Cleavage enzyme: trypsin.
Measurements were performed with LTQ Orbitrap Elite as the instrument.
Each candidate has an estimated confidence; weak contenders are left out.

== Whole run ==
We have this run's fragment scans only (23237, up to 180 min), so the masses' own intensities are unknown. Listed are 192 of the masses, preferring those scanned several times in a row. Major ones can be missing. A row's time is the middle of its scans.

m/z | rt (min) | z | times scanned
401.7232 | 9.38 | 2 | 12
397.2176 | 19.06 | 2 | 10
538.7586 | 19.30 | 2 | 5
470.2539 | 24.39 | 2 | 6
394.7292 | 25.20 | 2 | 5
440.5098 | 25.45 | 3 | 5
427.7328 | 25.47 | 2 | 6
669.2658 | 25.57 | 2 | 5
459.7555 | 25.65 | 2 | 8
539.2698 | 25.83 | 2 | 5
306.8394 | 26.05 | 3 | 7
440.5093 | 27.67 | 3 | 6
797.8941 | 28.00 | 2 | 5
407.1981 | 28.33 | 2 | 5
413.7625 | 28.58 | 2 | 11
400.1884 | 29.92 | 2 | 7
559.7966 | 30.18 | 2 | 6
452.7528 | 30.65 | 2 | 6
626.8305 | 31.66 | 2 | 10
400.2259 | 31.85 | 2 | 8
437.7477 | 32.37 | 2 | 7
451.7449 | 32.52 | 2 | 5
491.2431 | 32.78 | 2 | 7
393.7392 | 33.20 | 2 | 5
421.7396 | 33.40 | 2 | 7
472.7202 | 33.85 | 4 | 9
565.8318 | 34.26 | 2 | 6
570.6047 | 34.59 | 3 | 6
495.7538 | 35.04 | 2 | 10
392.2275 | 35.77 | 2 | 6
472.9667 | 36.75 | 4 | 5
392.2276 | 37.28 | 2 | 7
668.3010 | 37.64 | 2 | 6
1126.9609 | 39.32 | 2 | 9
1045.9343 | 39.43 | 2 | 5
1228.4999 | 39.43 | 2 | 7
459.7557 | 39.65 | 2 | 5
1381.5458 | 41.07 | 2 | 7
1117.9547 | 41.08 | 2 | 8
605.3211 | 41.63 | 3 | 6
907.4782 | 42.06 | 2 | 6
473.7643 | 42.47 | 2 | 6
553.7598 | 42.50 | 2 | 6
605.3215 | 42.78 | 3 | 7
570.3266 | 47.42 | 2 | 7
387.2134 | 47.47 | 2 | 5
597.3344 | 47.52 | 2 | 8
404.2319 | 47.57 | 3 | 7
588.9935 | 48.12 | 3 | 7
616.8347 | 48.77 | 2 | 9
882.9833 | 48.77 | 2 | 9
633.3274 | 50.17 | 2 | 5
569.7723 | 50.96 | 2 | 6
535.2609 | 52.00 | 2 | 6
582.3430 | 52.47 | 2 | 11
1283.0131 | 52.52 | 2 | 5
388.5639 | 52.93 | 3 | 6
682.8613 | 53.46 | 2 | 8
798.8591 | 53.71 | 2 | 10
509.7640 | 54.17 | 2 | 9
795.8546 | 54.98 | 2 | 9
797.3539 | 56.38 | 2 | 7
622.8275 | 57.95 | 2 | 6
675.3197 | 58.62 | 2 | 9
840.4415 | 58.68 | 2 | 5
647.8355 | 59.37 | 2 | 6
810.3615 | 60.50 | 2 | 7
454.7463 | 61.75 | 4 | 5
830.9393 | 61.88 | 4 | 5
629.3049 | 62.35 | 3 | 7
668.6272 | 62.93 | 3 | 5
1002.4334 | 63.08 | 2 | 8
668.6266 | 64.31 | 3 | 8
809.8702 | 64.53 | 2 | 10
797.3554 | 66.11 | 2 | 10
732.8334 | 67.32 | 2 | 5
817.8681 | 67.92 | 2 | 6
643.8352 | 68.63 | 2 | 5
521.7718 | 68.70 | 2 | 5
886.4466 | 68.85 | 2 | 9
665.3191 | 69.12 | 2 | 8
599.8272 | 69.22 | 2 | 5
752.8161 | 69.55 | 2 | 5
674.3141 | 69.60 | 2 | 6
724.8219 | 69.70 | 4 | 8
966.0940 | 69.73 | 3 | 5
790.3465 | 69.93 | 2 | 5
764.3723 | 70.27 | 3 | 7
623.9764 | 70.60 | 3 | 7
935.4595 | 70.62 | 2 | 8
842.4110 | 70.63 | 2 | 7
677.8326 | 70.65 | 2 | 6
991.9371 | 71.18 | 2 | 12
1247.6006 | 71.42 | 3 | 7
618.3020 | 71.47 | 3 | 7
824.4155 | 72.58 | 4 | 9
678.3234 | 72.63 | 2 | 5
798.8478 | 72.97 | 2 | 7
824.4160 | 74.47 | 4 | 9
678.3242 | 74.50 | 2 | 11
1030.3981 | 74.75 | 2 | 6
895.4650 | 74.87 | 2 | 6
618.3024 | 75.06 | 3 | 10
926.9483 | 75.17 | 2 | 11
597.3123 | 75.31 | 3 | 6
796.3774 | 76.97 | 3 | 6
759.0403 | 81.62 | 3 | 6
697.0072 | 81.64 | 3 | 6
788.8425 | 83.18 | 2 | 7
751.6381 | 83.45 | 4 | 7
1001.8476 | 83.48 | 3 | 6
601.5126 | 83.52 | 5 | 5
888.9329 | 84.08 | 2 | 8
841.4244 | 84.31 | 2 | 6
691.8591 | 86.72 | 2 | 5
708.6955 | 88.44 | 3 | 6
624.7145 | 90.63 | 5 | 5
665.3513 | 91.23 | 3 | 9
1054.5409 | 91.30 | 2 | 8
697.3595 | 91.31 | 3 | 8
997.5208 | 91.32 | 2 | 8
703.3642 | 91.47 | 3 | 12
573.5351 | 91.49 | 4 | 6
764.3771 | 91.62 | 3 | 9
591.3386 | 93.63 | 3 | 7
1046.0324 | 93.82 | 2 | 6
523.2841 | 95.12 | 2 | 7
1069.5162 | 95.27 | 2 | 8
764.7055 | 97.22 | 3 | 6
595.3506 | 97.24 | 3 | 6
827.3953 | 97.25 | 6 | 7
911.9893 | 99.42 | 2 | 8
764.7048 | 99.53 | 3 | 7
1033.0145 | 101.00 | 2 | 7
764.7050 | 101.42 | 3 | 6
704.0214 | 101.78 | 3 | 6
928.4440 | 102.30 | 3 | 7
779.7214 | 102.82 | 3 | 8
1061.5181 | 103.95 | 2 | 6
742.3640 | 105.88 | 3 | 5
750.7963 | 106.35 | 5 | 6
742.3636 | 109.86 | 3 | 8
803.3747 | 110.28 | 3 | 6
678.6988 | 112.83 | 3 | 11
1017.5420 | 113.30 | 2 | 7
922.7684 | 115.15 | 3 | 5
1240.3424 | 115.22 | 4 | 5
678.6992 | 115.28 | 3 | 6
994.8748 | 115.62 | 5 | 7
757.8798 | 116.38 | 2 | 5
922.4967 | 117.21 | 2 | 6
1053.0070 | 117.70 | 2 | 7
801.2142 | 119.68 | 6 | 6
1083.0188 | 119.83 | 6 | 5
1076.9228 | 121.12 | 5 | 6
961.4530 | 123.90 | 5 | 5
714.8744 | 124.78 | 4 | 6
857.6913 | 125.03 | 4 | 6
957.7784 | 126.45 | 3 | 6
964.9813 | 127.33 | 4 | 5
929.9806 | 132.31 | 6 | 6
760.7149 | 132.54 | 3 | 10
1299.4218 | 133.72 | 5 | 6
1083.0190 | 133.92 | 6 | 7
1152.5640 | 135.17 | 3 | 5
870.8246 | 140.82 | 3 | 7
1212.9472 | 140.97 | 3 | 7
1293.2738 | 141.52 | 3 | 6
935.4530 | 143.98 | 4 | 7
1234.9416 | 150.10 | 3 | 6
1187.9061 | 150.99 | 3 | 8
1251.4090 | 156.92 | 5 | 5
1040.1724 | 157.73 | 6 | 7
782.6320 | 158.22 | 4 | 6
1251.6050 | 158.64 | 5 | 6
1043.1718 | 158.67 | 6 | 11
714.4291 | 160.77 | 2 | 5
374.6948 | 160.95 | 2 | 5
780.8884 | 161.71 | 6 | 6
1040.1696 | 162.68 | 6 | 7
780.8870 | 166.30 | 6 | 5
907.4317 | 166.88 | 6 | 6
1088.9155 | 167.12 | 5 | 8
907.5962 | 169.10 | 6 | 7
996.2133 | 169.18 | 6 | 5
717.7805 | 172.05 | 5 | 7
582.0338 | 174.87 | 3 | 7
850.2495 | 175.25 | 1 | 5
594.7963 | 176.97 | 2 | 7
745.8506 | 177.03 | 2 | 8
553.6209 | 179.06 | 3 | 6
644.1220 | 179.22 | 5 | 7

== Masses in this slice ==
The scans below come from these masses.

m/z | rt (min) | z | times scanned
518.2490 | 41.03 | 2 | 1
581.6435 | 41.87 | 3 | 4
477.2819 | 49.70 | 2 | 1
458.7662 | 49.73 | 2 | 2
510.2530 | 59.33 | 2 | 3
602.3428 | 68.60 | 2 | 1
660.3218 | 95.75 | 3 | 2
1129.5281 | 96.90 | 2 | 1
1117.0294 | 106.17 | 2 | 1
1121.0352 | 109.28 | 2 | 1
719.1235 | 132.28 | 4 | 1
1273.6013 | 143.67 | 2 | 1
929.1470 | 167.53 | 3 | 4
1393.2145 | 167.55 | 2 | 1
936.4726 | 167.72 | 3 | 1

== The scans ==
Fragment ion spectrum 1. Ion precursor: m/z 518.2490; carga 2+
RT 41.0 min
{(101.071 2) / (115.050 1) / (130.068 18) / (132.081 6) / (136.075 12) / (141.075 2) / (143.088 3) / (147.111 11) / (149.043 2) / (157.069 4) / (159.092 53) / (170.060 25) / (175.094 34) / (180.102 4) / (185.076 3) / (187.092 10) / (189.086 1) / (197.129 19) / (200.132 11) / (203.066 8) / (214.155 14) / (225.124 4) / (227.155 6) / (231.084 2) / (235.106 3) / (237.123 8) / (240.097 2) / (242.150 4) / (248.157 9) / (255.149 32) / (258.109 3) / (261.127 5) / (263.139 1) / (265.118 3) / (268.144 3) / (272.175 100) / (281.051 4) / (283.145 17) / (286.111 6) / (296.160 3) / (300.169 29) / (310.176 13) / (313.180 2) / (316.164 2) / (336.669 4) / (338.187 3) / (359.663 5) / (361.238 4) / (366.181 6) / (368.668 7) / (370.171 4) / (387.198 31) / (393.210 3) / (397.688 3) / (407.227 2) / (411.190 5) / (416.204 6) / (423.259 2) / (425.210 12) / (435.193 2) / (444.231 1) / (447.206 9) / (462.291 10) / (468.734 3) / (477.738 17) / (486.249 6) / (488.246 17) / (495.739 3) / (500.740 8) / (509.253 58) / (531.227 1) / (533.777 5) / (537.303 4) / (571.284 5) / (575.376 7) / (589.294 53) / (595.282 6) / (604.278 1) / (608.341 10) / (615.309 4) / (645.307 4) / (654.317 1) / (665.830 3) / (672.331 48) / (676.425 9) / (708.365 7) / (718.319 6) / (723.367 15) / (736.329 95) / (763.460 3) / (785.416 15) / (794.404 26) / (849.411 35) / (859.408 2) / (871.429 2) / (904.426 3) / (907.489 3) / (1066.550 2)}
Peak labels: y3 = 387.198; y4 = 488.246; y5 = 589.294; y6 = 736.329; y6++ = 368.668; y7 = 849.411; y7++ = 425.210; b2 = 300.169; b3 = 447.206; y3-NH3 = 370.171; y5-H2O = 571.284; y6-CH4SO = 672.331; y6-H2O = 718.319; y6-CH4SO++ = 336.669; y6-H2O++ = 359.663; y7-CH4SO = 785.416; y7-CH4SO++ = 393.210; y7-H2O++ = 416.204; a2 = 272.175; p-CH4SO++ = 486.249; internal LM[+15.9949] = 261.127; imm. W = 159.092
Candidate sequences:
1. WLM[+15.9949]TTPDR 98%

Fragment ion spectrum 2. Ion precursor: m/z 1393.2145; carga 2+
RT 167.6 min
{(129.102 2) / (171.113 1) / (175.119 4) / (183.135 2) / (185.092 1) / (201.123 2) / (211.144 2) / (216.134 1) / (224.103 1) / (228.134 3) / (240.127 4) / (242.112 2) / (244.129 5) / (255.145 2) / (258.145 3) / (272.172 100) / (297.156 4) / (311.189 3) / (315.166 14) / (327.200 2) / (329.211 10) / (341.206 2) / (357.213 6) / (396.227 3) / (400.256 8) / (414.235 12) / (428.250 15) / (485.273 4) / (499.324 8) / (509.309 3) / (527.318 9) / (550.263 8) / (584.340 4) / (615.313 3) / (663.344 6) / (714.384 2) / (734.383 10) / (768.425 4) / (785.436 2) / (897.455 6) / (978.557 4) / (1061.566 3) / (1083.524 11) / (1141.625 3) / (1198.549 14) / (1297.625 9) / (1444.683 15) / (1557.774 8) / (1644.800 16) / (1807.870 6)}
Peak labels: y1 = 175.119; y2 = 272.172; y4 = 550.263; y5 = 663.344; y6 = 734.383; y8 = 1083.524; y9 = 1198.549; y10 = 1297.625; y11 = 1444.683; y12 = 1557.774; y13 = 1644.800; y14 = 1807.870; b2 = 201.123; b3 = 258.145; b4 = 357.213; b5 = 428.250; b6 = 527.318; b7 = 584.340; b9 = 768.425; b11 = 978.557; b12 = 1141.625; y2-NH3 = 255.145; b6-H2O = 509.309; a5 = 400.256; a6 = 499.324; internal VA = 171.113; internal PS = 185.092; internal PL = 211.144; internal GPS-H2O = 224.103; internal GVA = 228.134; internal GPS = 242.112; internal SGV = 244.129; internal SGVA = 315.166; internal GVAV = 327.200
Candidate sequences:
1. LSGVAVGPSPLYSLFVDWYAIYDPR 99%

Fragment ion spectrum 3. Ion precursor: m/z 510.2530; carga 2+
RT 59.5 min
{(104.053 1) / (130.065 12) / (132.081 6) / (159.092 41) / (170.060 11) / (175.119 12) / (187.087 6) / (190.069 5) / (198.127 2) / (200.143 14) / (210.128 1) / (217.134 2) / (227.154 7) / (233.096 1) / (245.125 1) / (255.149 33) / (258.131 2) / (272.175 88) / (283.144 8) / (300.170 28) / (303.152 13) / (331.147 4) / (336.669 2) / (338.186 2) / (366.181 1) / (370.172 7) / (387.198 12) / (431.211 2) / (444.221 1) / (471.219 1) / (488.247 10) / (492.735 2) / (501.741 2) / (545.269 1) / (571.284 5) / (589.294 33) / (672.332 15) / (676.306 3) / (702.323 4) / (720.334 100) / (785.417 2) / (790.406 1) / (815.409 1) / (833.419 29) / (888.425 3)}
Relative to scan 1, the neutral mass is about 15.99 Da lighter. Shared peaks include scan 1's b2, y3, y4 and y5. Shifted by that mass: scan 1's b3 to 431.211, y6 to 720.334, y7 to 833.419.
Peak labels: y1 = 175.119; y3 = 387.198; y4 = 488.247; y5 = 589.294; y6 = 720.334; y7 = 833.419; b2 = 300.170; b3 = 431.211; y3-NH3 = 370.172; y4-NH3 = 471.219; y5-H2O = 571.284; y6-H2O = 702.323; y7-H2O = 815.409; a2 = 272.175; p-NH3++ = 501.741; internal MT = 233.096; imm. M = 104.053; imm. W = 159.092
Candidate sequences:
1. WLMTTPDR 99%

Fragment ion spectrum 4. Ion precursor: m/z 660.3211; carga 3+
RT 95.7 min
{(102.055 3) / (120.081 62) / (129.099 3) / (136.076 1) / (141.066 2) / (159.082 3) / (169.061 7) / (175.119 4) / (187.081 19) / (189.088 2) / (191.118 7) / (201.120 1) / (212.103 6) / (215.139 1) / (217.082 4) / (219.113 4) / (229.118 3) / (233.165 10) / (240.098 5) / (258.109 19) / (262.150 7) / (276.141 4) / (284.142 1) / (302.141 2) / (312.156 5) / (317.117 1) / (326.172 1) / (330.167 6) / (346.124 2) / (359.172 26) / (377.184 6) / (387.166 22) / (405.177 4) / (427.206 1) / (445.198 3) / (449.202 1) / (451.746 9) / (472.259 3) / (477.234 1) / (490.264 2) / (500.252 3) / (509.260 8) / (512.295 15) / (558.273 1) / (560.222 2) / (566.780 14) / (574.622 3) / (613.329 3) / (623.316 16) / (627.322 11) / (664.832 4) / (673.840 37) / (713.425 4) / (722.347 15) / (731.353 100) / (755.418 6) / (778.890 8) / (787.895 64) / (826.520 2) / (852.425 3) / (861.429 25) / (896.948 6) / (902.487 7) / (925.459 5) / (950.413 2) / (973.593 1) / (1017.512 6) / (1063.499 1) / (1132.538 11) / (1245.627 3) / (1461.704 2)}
Peak labels: y1 = 175.119; y2 = 262.150; y4 = 512.295; y5 = 627.322; y6 = 755.418; y7 = 902.487; y7++ = 451.746; y8 = 1017.512; y8++ = 509.260; y9 = 1132.538; y9++ = 566.780; y10 = 1245.627; y10++ = 623.316; y11++ = 673.840; y12 = 1461.704; y12++ = 731.353; y13++ = 787.895; y14++ = 861.429; y14+++ = 574.622; y15++ = 896.948; y16++ = 925.459; b3 = 258.109; b4 = 405.177; y11-H2O++ = 664.832; y12-H2O++ = 722.347; y13-H2O++ = 778.890; y14-H2O++ = 852.425; b2-H2O = 169.061; b3-H2O = 240.098; b4-H2O = 387.166; b5-H2O = 500.252; a1 = 102.055; a4 = 377.184; internal DT-CO = 189.088; internal AF-CO = 191.118; internal TL = 215.139; internal DT = 217.082; internal AF = 219.113; internal LD = 229.118; internal LDT-H2O = 312.156; internal LDT = 330.167; internal FLDT = 477.234; imm. F = 120.081
Candidate sequences:
1. EGAFLDTLDDFKDHISR 99%

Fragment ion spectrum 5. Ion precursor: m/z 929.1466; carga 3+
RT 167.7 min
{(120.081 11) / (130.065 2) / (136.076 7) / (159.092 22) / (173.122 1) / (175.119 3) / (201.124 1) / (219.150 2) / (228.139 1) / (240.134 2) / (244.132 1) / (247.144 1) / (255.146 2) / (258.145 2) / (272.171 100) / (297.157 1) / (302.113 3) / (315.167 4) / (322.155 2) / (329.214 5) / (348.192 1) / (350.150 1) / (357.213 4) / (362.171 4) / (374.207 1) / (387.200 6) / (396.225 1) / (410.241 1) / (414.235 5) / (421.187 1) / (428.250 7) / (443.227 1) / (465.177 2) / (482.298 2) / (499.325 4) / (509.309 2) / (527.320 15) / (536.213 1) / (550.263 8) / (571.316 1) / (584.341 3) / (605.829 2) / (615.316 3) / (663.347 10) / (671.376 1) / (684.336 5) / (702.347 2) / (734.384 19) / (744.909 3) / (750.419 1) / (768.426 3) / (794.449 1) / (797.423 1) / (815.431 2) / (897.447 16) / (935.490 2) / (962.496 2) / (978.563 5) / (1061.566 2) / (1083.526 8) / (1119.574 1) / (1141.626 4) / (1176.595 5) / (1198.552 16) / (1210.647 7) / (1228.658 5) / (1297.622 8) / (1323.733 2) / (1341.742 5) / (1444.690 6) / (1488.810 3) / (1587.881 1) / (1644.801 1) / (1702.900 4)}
Same neutral mass as scan 2, in a different charge state and at about the same time. Shared peaks include that scan's y4, y5, y6, y8, y9, y10, y11 and y13.
Peak labels: y1 = 175.119; y2 = 272.171; y3 = 387.200; y4 = 550.263; y5 = 663.347; y6 = 734.384; y7 = 897.447; y8 = 1083.526; y9 = 1198.552; y10 = 1297.622; y11 = 1444.690; y13 = 1644.801; b2 = 201.124; b3 = 258.145; b4 = 357.213; b5 = 428.250; b6 = 527.320; b7 = 584.341; b9 = 768.426; b11 = 978.563; b12 = 1141.626; b13 = 1228.658; b14 = 1341.742; b15 = 1488.810; b16 = 1587.881; b17 = 1702.900; y2-NH3 = 255.146; b3-H2O = 240.134; b5-H2O = 410.241; b6-H2O = 509.309; b9-H2O = 750.419; b13-H2O = 1210.647; b14-H2O = 1323.733; a6 = 499.325; internal FV-CO = 219.150; internal SGV = 244.132; internal FV = 247.144; internal DW = 302.113; internal SGVA = 315.167; internal WY-CO = 322.155; internal SLF = 348.192; internal WY = 350.150; internal FVD = 362.171; internal PLY = 374.207; internal WYA = 421.187; internal DWY = 465.177; internal DWYA = 536.213; imm. F = 120.081; imm. Y = 136.076; imm. W = 159.092
Candidate sequences:
1. LSGVAVGPSPLYSLFVDWYAIYDPR 99%

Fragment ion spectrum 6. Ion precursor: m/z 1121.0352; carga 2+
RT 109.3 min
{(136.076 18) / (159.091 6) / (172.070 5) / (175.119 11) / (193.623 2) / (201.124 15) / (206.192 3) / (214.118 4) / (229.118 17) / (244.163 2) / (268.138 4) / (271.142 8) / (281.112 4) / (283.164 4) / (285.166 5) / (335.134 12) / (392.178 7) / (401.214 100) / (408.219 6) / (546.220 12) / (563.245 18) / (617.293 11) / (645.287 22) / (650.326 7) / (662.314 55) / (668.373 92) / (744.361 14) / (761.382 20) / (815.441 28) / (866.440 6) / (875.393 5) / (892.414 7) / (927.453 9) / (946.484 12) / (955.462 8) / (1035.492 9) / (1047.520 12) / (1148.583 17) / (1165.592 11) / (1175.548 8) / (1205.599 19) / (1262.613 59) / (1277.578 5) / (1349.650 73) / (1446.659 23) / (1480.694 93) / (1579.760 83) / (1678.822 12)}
Peak labels: y1 = 175.119; y3 = 401.214; y6 = 668.373; y7 = 815.441; y8 = 946.484; y9 = 1047.520; y10 = 1148.583; y11 = 1205.599; y12 = 1262.613; y13 = 1349.650; y14 = 1480.694; y15 = 1579.760; y16 = 1678.822; b2 = 229.118; b3 = 392.178; b5 = 563.245; b6 = 662.314; b7 = 761.382; b8 = 892.414; b5-NH3 = 546.220; b6-NH3 = 645.287; b7-NH3 = 744.361; b8-NH3 = 875.393; b13-H2O = 1277.578; a2 = 201.124; internal GN = 172.070; internal NV = 214.118; internal GNV = 271.142; internal YGN = 335.134; imm. Y = 136.076
Candidate sequences:
1. DLYGNVVMSGGTTMFPGIPER 99%

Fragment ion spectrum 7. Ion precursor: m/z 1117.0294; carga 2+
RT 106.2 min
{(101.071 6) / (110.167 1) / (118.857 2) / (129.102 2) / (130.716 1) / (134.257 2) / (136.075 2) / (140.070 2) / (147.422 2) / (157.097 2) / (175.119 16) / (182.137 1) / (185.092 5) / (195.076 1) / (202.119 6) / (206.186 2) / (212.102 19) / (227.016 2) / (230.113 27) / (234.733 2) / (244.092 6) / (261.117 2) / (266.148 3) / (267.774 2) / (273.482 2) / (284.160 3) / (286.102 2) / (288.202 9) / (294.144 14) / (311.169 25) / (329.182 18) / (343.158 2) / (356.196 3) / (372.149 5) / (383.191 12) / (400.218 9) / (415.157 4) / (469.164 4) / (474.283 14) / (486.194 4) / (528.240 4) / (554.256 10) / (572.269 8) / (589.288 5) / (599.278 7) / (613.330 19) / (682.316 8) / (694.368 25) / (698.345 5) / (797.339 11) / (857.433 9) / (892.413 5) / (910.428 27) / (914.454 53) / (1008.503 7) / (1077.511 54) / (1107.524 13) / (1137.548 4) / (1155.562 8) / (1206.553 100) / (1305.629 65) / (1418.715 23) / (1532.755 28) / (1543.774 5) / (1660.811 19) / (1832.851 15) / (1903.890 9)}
Peak labels: y1 = 175.119; y2 = 288.202; y5 = 694.368; y6 = 857.433; y7 = 914.454; y8 = 1077.511; y9 = 1206.553; y10 = 1305.629; y11 = 1418.715; y12 = 1532.755; b8-H2O = 797.339; b9-H2O = 910.428; internal SP-CO = 157.097; internal SP = 185.092; imm. Y = 136.075
Candidate sequences:
1. TSPDGKDNLVEYGYGFW[+15.9949]LR 30%

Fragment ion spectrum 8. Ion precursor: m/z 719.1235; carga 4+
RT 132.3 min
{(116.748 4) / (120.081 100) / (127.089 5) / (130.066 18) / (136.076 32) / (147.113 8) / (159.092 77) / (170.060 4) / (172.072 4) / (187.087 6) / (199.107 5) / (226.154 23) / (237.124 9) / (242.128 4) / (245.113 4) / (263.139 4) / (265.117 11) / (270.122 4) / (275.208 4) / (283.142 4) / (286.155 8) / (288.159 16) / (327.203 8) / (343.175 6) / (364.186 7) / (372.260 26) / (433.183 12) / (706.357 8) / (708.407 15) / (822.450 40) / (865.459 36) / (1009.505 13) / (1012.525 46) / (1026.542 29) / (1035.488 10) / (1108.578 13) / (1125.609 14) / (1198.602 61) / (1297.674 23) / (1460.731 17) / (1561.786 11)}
Peak labels: y1 = 147.113; y2 = 275.208; y3 = 372.260; y7 = 865.459; y8 = 1012.525; y9 = 1198.602; y10 = 1297.674; y11 = 1460.731; y12 = 1561.786; b2 = 226.154; b3 = 327.203; b7 = 708.407; b8 = 822.450; b10 = 1026.542; b11 = 1125.609; b10-NH3 = 1009.505; b11-NH3 = 1108.578; internal GN = 172.072; internal PT = 199.107; internal TY-CO = 237.124; internal YV = 263.139; internal TY = 265.117; internal VW = 286.155; internal GVW = 343.175; internal TYV = 364.186; internal GNNF = 433.183; imm. F = 120.081; imm. Y = 136.076; imm. W = 159.092
Candidate sequences:
1. KPTPLGNNFGVWTYVWFGYSWPKK at M+1 99%

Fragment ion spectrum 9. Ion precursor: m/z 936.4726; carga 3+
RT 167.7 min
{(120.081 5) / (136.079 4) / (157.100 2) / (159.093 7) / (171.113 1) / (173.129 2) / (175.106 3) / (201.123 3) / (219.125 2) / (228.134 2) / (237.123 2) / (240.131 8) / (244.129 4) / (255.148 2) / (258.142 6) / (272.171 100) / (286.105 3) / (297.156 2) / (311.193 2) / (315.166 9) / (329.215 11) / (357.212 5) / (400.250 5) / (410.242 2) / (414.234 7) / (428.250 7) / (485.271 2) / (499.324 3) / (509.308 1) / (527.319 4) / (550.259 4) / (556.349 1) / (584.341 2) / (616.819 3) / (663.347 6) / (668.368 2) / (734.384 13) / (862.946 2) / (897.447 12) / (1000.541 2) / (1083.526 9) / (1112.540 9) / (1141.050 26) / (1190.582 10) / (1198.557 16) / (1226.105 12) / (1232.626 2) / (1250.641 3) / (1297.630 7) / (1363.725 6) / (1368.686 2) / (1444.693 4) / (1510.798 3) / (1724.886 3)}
Peak labels: none made
Candidate sequences: not identified

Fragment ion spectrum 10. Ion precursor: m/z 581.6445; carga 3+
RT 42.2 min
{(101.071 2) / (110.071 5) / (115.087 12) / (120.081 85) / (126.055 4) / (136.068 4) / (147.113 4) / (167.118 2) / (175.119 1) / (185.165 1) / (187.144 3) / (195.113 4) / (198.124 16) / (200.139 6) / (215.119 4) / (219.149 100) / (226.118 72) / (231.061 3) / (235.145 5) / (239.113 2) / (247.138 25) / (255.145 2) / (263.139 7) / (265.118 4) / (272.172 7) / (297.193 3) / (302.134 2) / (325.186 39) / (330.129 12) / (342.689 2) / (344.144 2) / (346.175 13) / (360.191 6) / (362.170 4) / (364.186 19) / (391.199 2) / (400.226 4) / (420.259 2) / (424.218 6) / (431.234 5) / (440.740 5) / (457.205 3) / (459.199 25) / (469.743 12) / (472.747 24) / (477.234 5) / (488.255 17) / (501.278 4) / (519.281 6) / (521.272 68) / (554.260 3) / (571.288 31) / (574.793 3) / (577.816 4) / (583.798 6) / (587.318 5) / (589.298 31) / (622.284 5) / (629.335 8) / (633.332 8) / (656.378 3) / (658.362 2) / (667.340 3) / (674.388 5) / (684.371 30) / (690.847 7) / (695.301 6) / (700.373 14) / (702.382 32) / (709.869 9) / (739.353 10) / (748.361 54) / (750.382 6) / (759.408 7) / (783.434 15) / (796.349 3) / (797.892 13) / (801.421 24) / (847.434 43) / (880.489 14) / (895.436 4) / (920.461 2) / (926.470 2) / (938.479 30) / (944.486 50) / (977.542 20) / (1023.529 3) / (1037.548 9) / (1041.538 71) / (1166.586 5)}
Peak labels: y1 = 147.113; y5 = 622.284; y6 = 750.382; y7 = 847.434; y7++ = 424.218; y8 = 944.486; y8++ = 472.747; y9 = 1041.538; y9++ = 521.272; y10++ = 577.816; y12++ = 709.869; y13++ = 759.408; b2 = 226.118; b3 = 325.186; b4 = 488.255; b5 = 589.298; b6 = 702.382; y2-H2O = 200.139; y7-CH4SO = 783.434; y8-CH4SO = 880.489; y8-H2O = 926.470; y9-CH4SO = 977.542; y9-H2O = 1023.529; b5-H2O = 571.288; b6-H2O = 684.371; a2 = 198.124; a3 = 297.193; a6 = 674.388; internal PP-CO = 167.118; internal PP = 195.113; internal VY-CO = 235.145; internal VY = 263.139; internal YT = 265.118; internal VYT-H2O = 346.175; internal VYT = 364.186; internal QVY = 391.199; internal PPPK = 420.259; imm. Q = 101.071
Candidate sequences:
1. PQVYTIPPPKEQM[+15.9949]AK 99%

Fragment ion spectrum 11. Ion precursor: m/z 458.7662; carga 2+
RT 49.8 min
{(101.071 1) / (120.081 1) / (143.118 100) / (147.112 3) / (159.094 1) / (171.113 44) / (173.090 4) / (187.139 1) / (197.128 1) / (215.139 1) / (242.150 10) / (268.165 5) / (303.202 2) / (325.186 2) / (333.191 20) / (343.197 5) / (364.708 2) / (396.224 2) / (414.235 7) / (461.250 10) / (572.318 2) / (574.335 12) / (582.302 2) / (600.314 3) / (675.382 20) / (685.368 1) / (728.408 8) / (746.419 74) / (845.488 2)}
Peak labels: y1 = 147.112; y2 = 333.191; y3 = 461.250; y4 = 574.335; y5 = 675.382; y6 = 746.419; y7 = 845.488; b2 = 171.113; b3 = 242.150; b4 = 343.197; y6-H2O = 728.408; y6-H2O++ = 364.708; b4-H2O = 325.186; a2 = 143.118; internal AT = 173.090; internal TI-H2O = 197.128; internal TI = 215.139; internal ATIQ = 414.235; imm. Q = 101.071; imm. W = 159.094
Candidate sequences:
1. AVATIQWK 99%

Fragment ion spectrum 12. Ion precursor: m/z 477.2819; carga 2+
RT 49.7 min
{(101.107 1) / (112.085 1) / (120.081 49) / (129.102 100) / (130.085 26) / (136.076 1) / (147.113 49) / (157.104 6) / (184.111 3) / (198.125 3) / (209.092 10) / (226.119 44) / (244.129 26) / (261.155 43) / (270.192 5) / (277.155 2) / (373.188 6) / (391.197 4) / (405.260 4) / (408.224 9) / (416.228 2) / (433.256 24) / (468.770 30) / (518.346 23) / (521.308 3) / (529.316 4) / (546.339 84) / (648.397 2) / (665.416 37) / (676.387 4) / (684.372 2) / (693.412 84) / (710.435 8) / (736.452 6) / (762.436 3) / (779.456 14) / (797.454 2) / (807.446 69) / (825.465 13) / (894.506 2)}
Peak labels: y1 = 147.113; y2 = 261.155; y3 = 408.224; y4 = 521.308; y5 = 684.372; y6 = 797.454; b2 = 270.192; b3 = 433.256; b4 = 546.339; b5 = 693.412; b6 = 807.446; y1-H2O = 129.102; y1-NH3 = 130.085; y2-NH3 = 244.129; y3-NH3 = 391.197; b3-NH3 = 416.228; b4-NH3 = 529.316; b5-NH3 = 676.387; a3 = 405.260; a4 = 518.346; a5 = 665.416; a6 = 779.456; p-NH3++ = 468.770; internal LY = 277.155; imm. K = 101.107; imm. R-NH3 = 112.085; imm. F = 120.081; imm. Y = 136.076
Candidate sequences:
1. RLYLFNK 75%
2. RIYLFNK 25%
These differ only by I and L, which have the same mass.

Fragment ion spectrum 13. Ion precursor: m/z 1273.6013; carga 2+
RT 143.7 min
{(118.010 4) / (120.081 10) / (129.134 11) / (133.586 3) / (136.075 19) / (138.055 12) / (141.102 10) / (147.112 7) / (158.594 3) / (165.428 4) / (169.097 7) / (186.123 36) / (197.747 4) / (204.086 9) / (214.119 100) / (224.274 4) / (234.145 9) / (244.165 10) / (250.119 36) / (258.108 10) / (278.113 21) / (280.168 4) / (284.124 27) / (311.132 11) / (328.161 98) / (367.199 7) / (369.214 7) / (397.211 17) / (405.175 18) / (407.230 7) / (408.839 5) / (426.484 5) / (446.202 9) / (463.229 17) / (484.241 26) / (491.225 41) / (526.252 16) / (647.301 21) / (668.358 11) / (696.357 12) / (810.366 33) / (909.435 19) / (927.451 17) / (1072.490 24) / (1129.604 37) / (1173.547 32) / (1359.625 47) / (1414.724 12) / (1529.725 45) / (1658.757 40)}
Peak labels: y1 = 147.112; y2 = 234.145; y3 = 397.211; y4 = 484.241; y5 = 647.301; y6 = 810.366; y7 = 909.435; y8 = 1072.490; y9 = 1173.547; y10 = 1359.625; y12 = 1529.725; b2 = 214.119; b3 = 328.161; b4 = 491.225; b3-NH3 = 311.132; a2 = 186.123; a4 = 463.229; internal PA-CO = 141.102; internal PA = 169.097; internal NY-CO = 250.119; internal NY = 278.113; internal PAD = 284.124; internal NYPA = 446.202; internal PADIE = 526.252; imm. Y = 136.075
Candidate sequences:
1. NVNYPADIEGLWTYVYYSYSK at M+1 99%

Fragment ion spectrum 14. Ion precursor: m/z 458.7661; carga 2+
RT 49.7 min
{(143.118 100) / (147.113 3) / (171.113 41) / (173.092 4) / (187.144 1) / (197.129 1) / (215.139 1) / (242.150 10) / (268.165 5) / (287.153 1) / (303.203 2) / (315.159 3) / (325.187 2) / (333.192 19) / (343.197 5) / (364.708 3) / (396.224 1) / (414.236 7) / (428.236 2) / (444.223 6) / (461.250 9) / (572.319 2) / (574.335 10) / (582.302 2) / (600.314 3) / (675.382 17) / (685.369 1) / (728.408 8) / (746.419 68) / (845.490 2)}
Same precursor as scan 11 and at about the same time. The peaks in common include that scan's b4, y1, y2, y3, y4, y5, y6 and y7.
Peak labels: y1 = 147.113; y2 = 333.192; y3 = 461.250; y4 = 574.335; y5 = 675.382; y6 = 746.419; y7 = 845.490; b2 = 171.113; b3 = 242.150; b4 = 343.197; y3-NH3 = 444.223; y6-H2O = 728.408; y6-H2O++ = 364.708; b4-H2O = 325.187; a2 = 143.118; internal AT = 173.092; internal TI-CO = 187.144; internal TI-H2O = 197.129; internal TI = 215.139; internal ATIQ = 414.236
Candidate sequences:
1. AVATIQWK 99%

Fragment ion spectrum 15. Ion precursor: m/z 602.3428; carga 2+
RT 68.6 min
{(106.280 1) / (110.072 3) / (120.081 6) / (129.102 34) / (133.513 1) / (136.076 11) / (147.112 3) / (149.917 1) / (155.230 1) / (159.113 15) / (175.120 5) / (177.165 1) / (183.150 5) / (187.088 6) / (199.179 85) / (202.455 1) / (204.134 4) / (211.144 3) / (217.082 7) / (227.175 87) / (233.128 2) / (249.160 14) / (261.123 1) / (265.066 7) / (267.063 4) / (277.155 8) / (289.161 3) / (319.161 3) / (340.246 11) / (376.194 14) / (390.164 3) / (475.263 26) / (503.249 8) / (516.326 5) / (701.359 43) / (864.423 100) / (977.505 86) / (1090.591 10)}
Peak labels: y1 = 175.120; y2 = 289.161; y3 = 376.194; y7 = 864.423; y8 = 977.505; y9 = 1090.591; b2 = 227.175; y6-CH4SO = 701.359; a2 = 199.179
Candidate sequences:
1. LILVM[+15.9949]ELSNR 80%

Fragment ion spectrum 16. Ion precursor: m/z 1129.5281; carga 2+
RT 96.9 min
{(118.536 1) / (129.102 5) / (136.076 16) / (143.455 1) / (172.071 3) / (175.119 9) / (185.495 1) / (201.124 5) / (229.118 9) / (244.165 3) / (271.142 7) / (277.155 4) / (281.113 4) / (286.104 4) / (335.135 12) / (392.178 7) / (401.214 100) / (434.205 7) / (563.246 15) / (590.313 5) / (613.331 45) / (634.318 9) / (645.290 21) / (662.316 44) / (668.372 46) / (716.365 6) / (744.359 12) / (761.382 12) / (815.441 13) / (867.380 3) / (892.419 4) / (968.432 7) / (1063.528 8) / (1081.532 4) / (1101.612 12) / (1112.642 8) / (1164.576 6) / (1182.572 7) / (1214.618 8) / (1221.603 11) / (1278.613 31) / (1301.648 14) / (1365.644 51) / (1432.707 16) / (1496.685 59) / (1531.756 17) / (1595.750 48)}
Peak labels: y1 = 175.119; y3 = 401.214; y6 = 668.372; y7 = 815.441; y9 = 1063.528; y10 = 1164.576; y11 = 1221.603; y12 = 1278.613; y13 = 1365.644; y14 = 1496.685; y15 = 1595.750; b2 = 229.118; b3 = 392.178; b5 = 563.246; b6 = 662.316; b7 = 761.382; b8 = 892.419; y12-CH4SO = 1214.618; y13-CH4SO = 1301.648; y15-CH4SO = 1531.756; b6-NH3 = 645.290; b7-NH3 = 744.359; a2 = 201.124; a6 = 634.318; internal GN = 172.071; internal GNV = 271.142; internal LY = 277.155; internal YGN = 335.135; internal YGNV = 434.205; imm. Y = 136.076
Candidate sequences:
1. DLYGNVVMSGGTTM[+15.9949]FPGIPER at M+1 90%

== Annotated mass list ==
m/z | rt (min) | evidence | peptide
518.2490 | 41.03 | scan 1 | WLM[+15.9949]TTPDR
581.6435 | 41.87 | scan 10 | PQVYTIPPPKEQM[+15.9949]AK
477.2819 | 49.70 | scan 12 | RLYLFNK (I or L uncertain)
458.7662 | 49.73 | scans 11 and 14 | AVATIQWK
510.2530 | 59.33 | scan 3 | WLMTTPDR
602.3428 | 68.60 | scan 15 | LILVM[+15.9949]ELSNR (uncertain)
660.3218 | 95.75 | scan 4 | EGAFLDTLDDFKDHISR
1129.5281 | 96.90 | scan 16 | DLYGNVVMSGGTTM[+15.9949]FPGIPER at M+1
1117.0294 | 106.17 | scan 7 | TSPDGKDNLVEYGYGFW[+15.9949]LR (only a guess)
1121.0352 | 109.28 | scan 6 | DLYGNVVMSGGTTMFPGIPER
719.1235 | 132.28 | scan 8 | KPTPLGNNFGVWTYVWFGYSWPKK at M+1
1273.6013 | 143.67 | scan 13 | NVNYPADIEGLWTYVYYSYSK at M+1
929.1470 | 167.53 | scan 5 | LSGVAVGPSPLYSLFVDWYAIYDPR
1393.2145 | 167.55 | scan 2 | LSGVAVGPSPLYSLFVDWYAIYDPR
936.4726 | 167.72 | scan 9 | unknown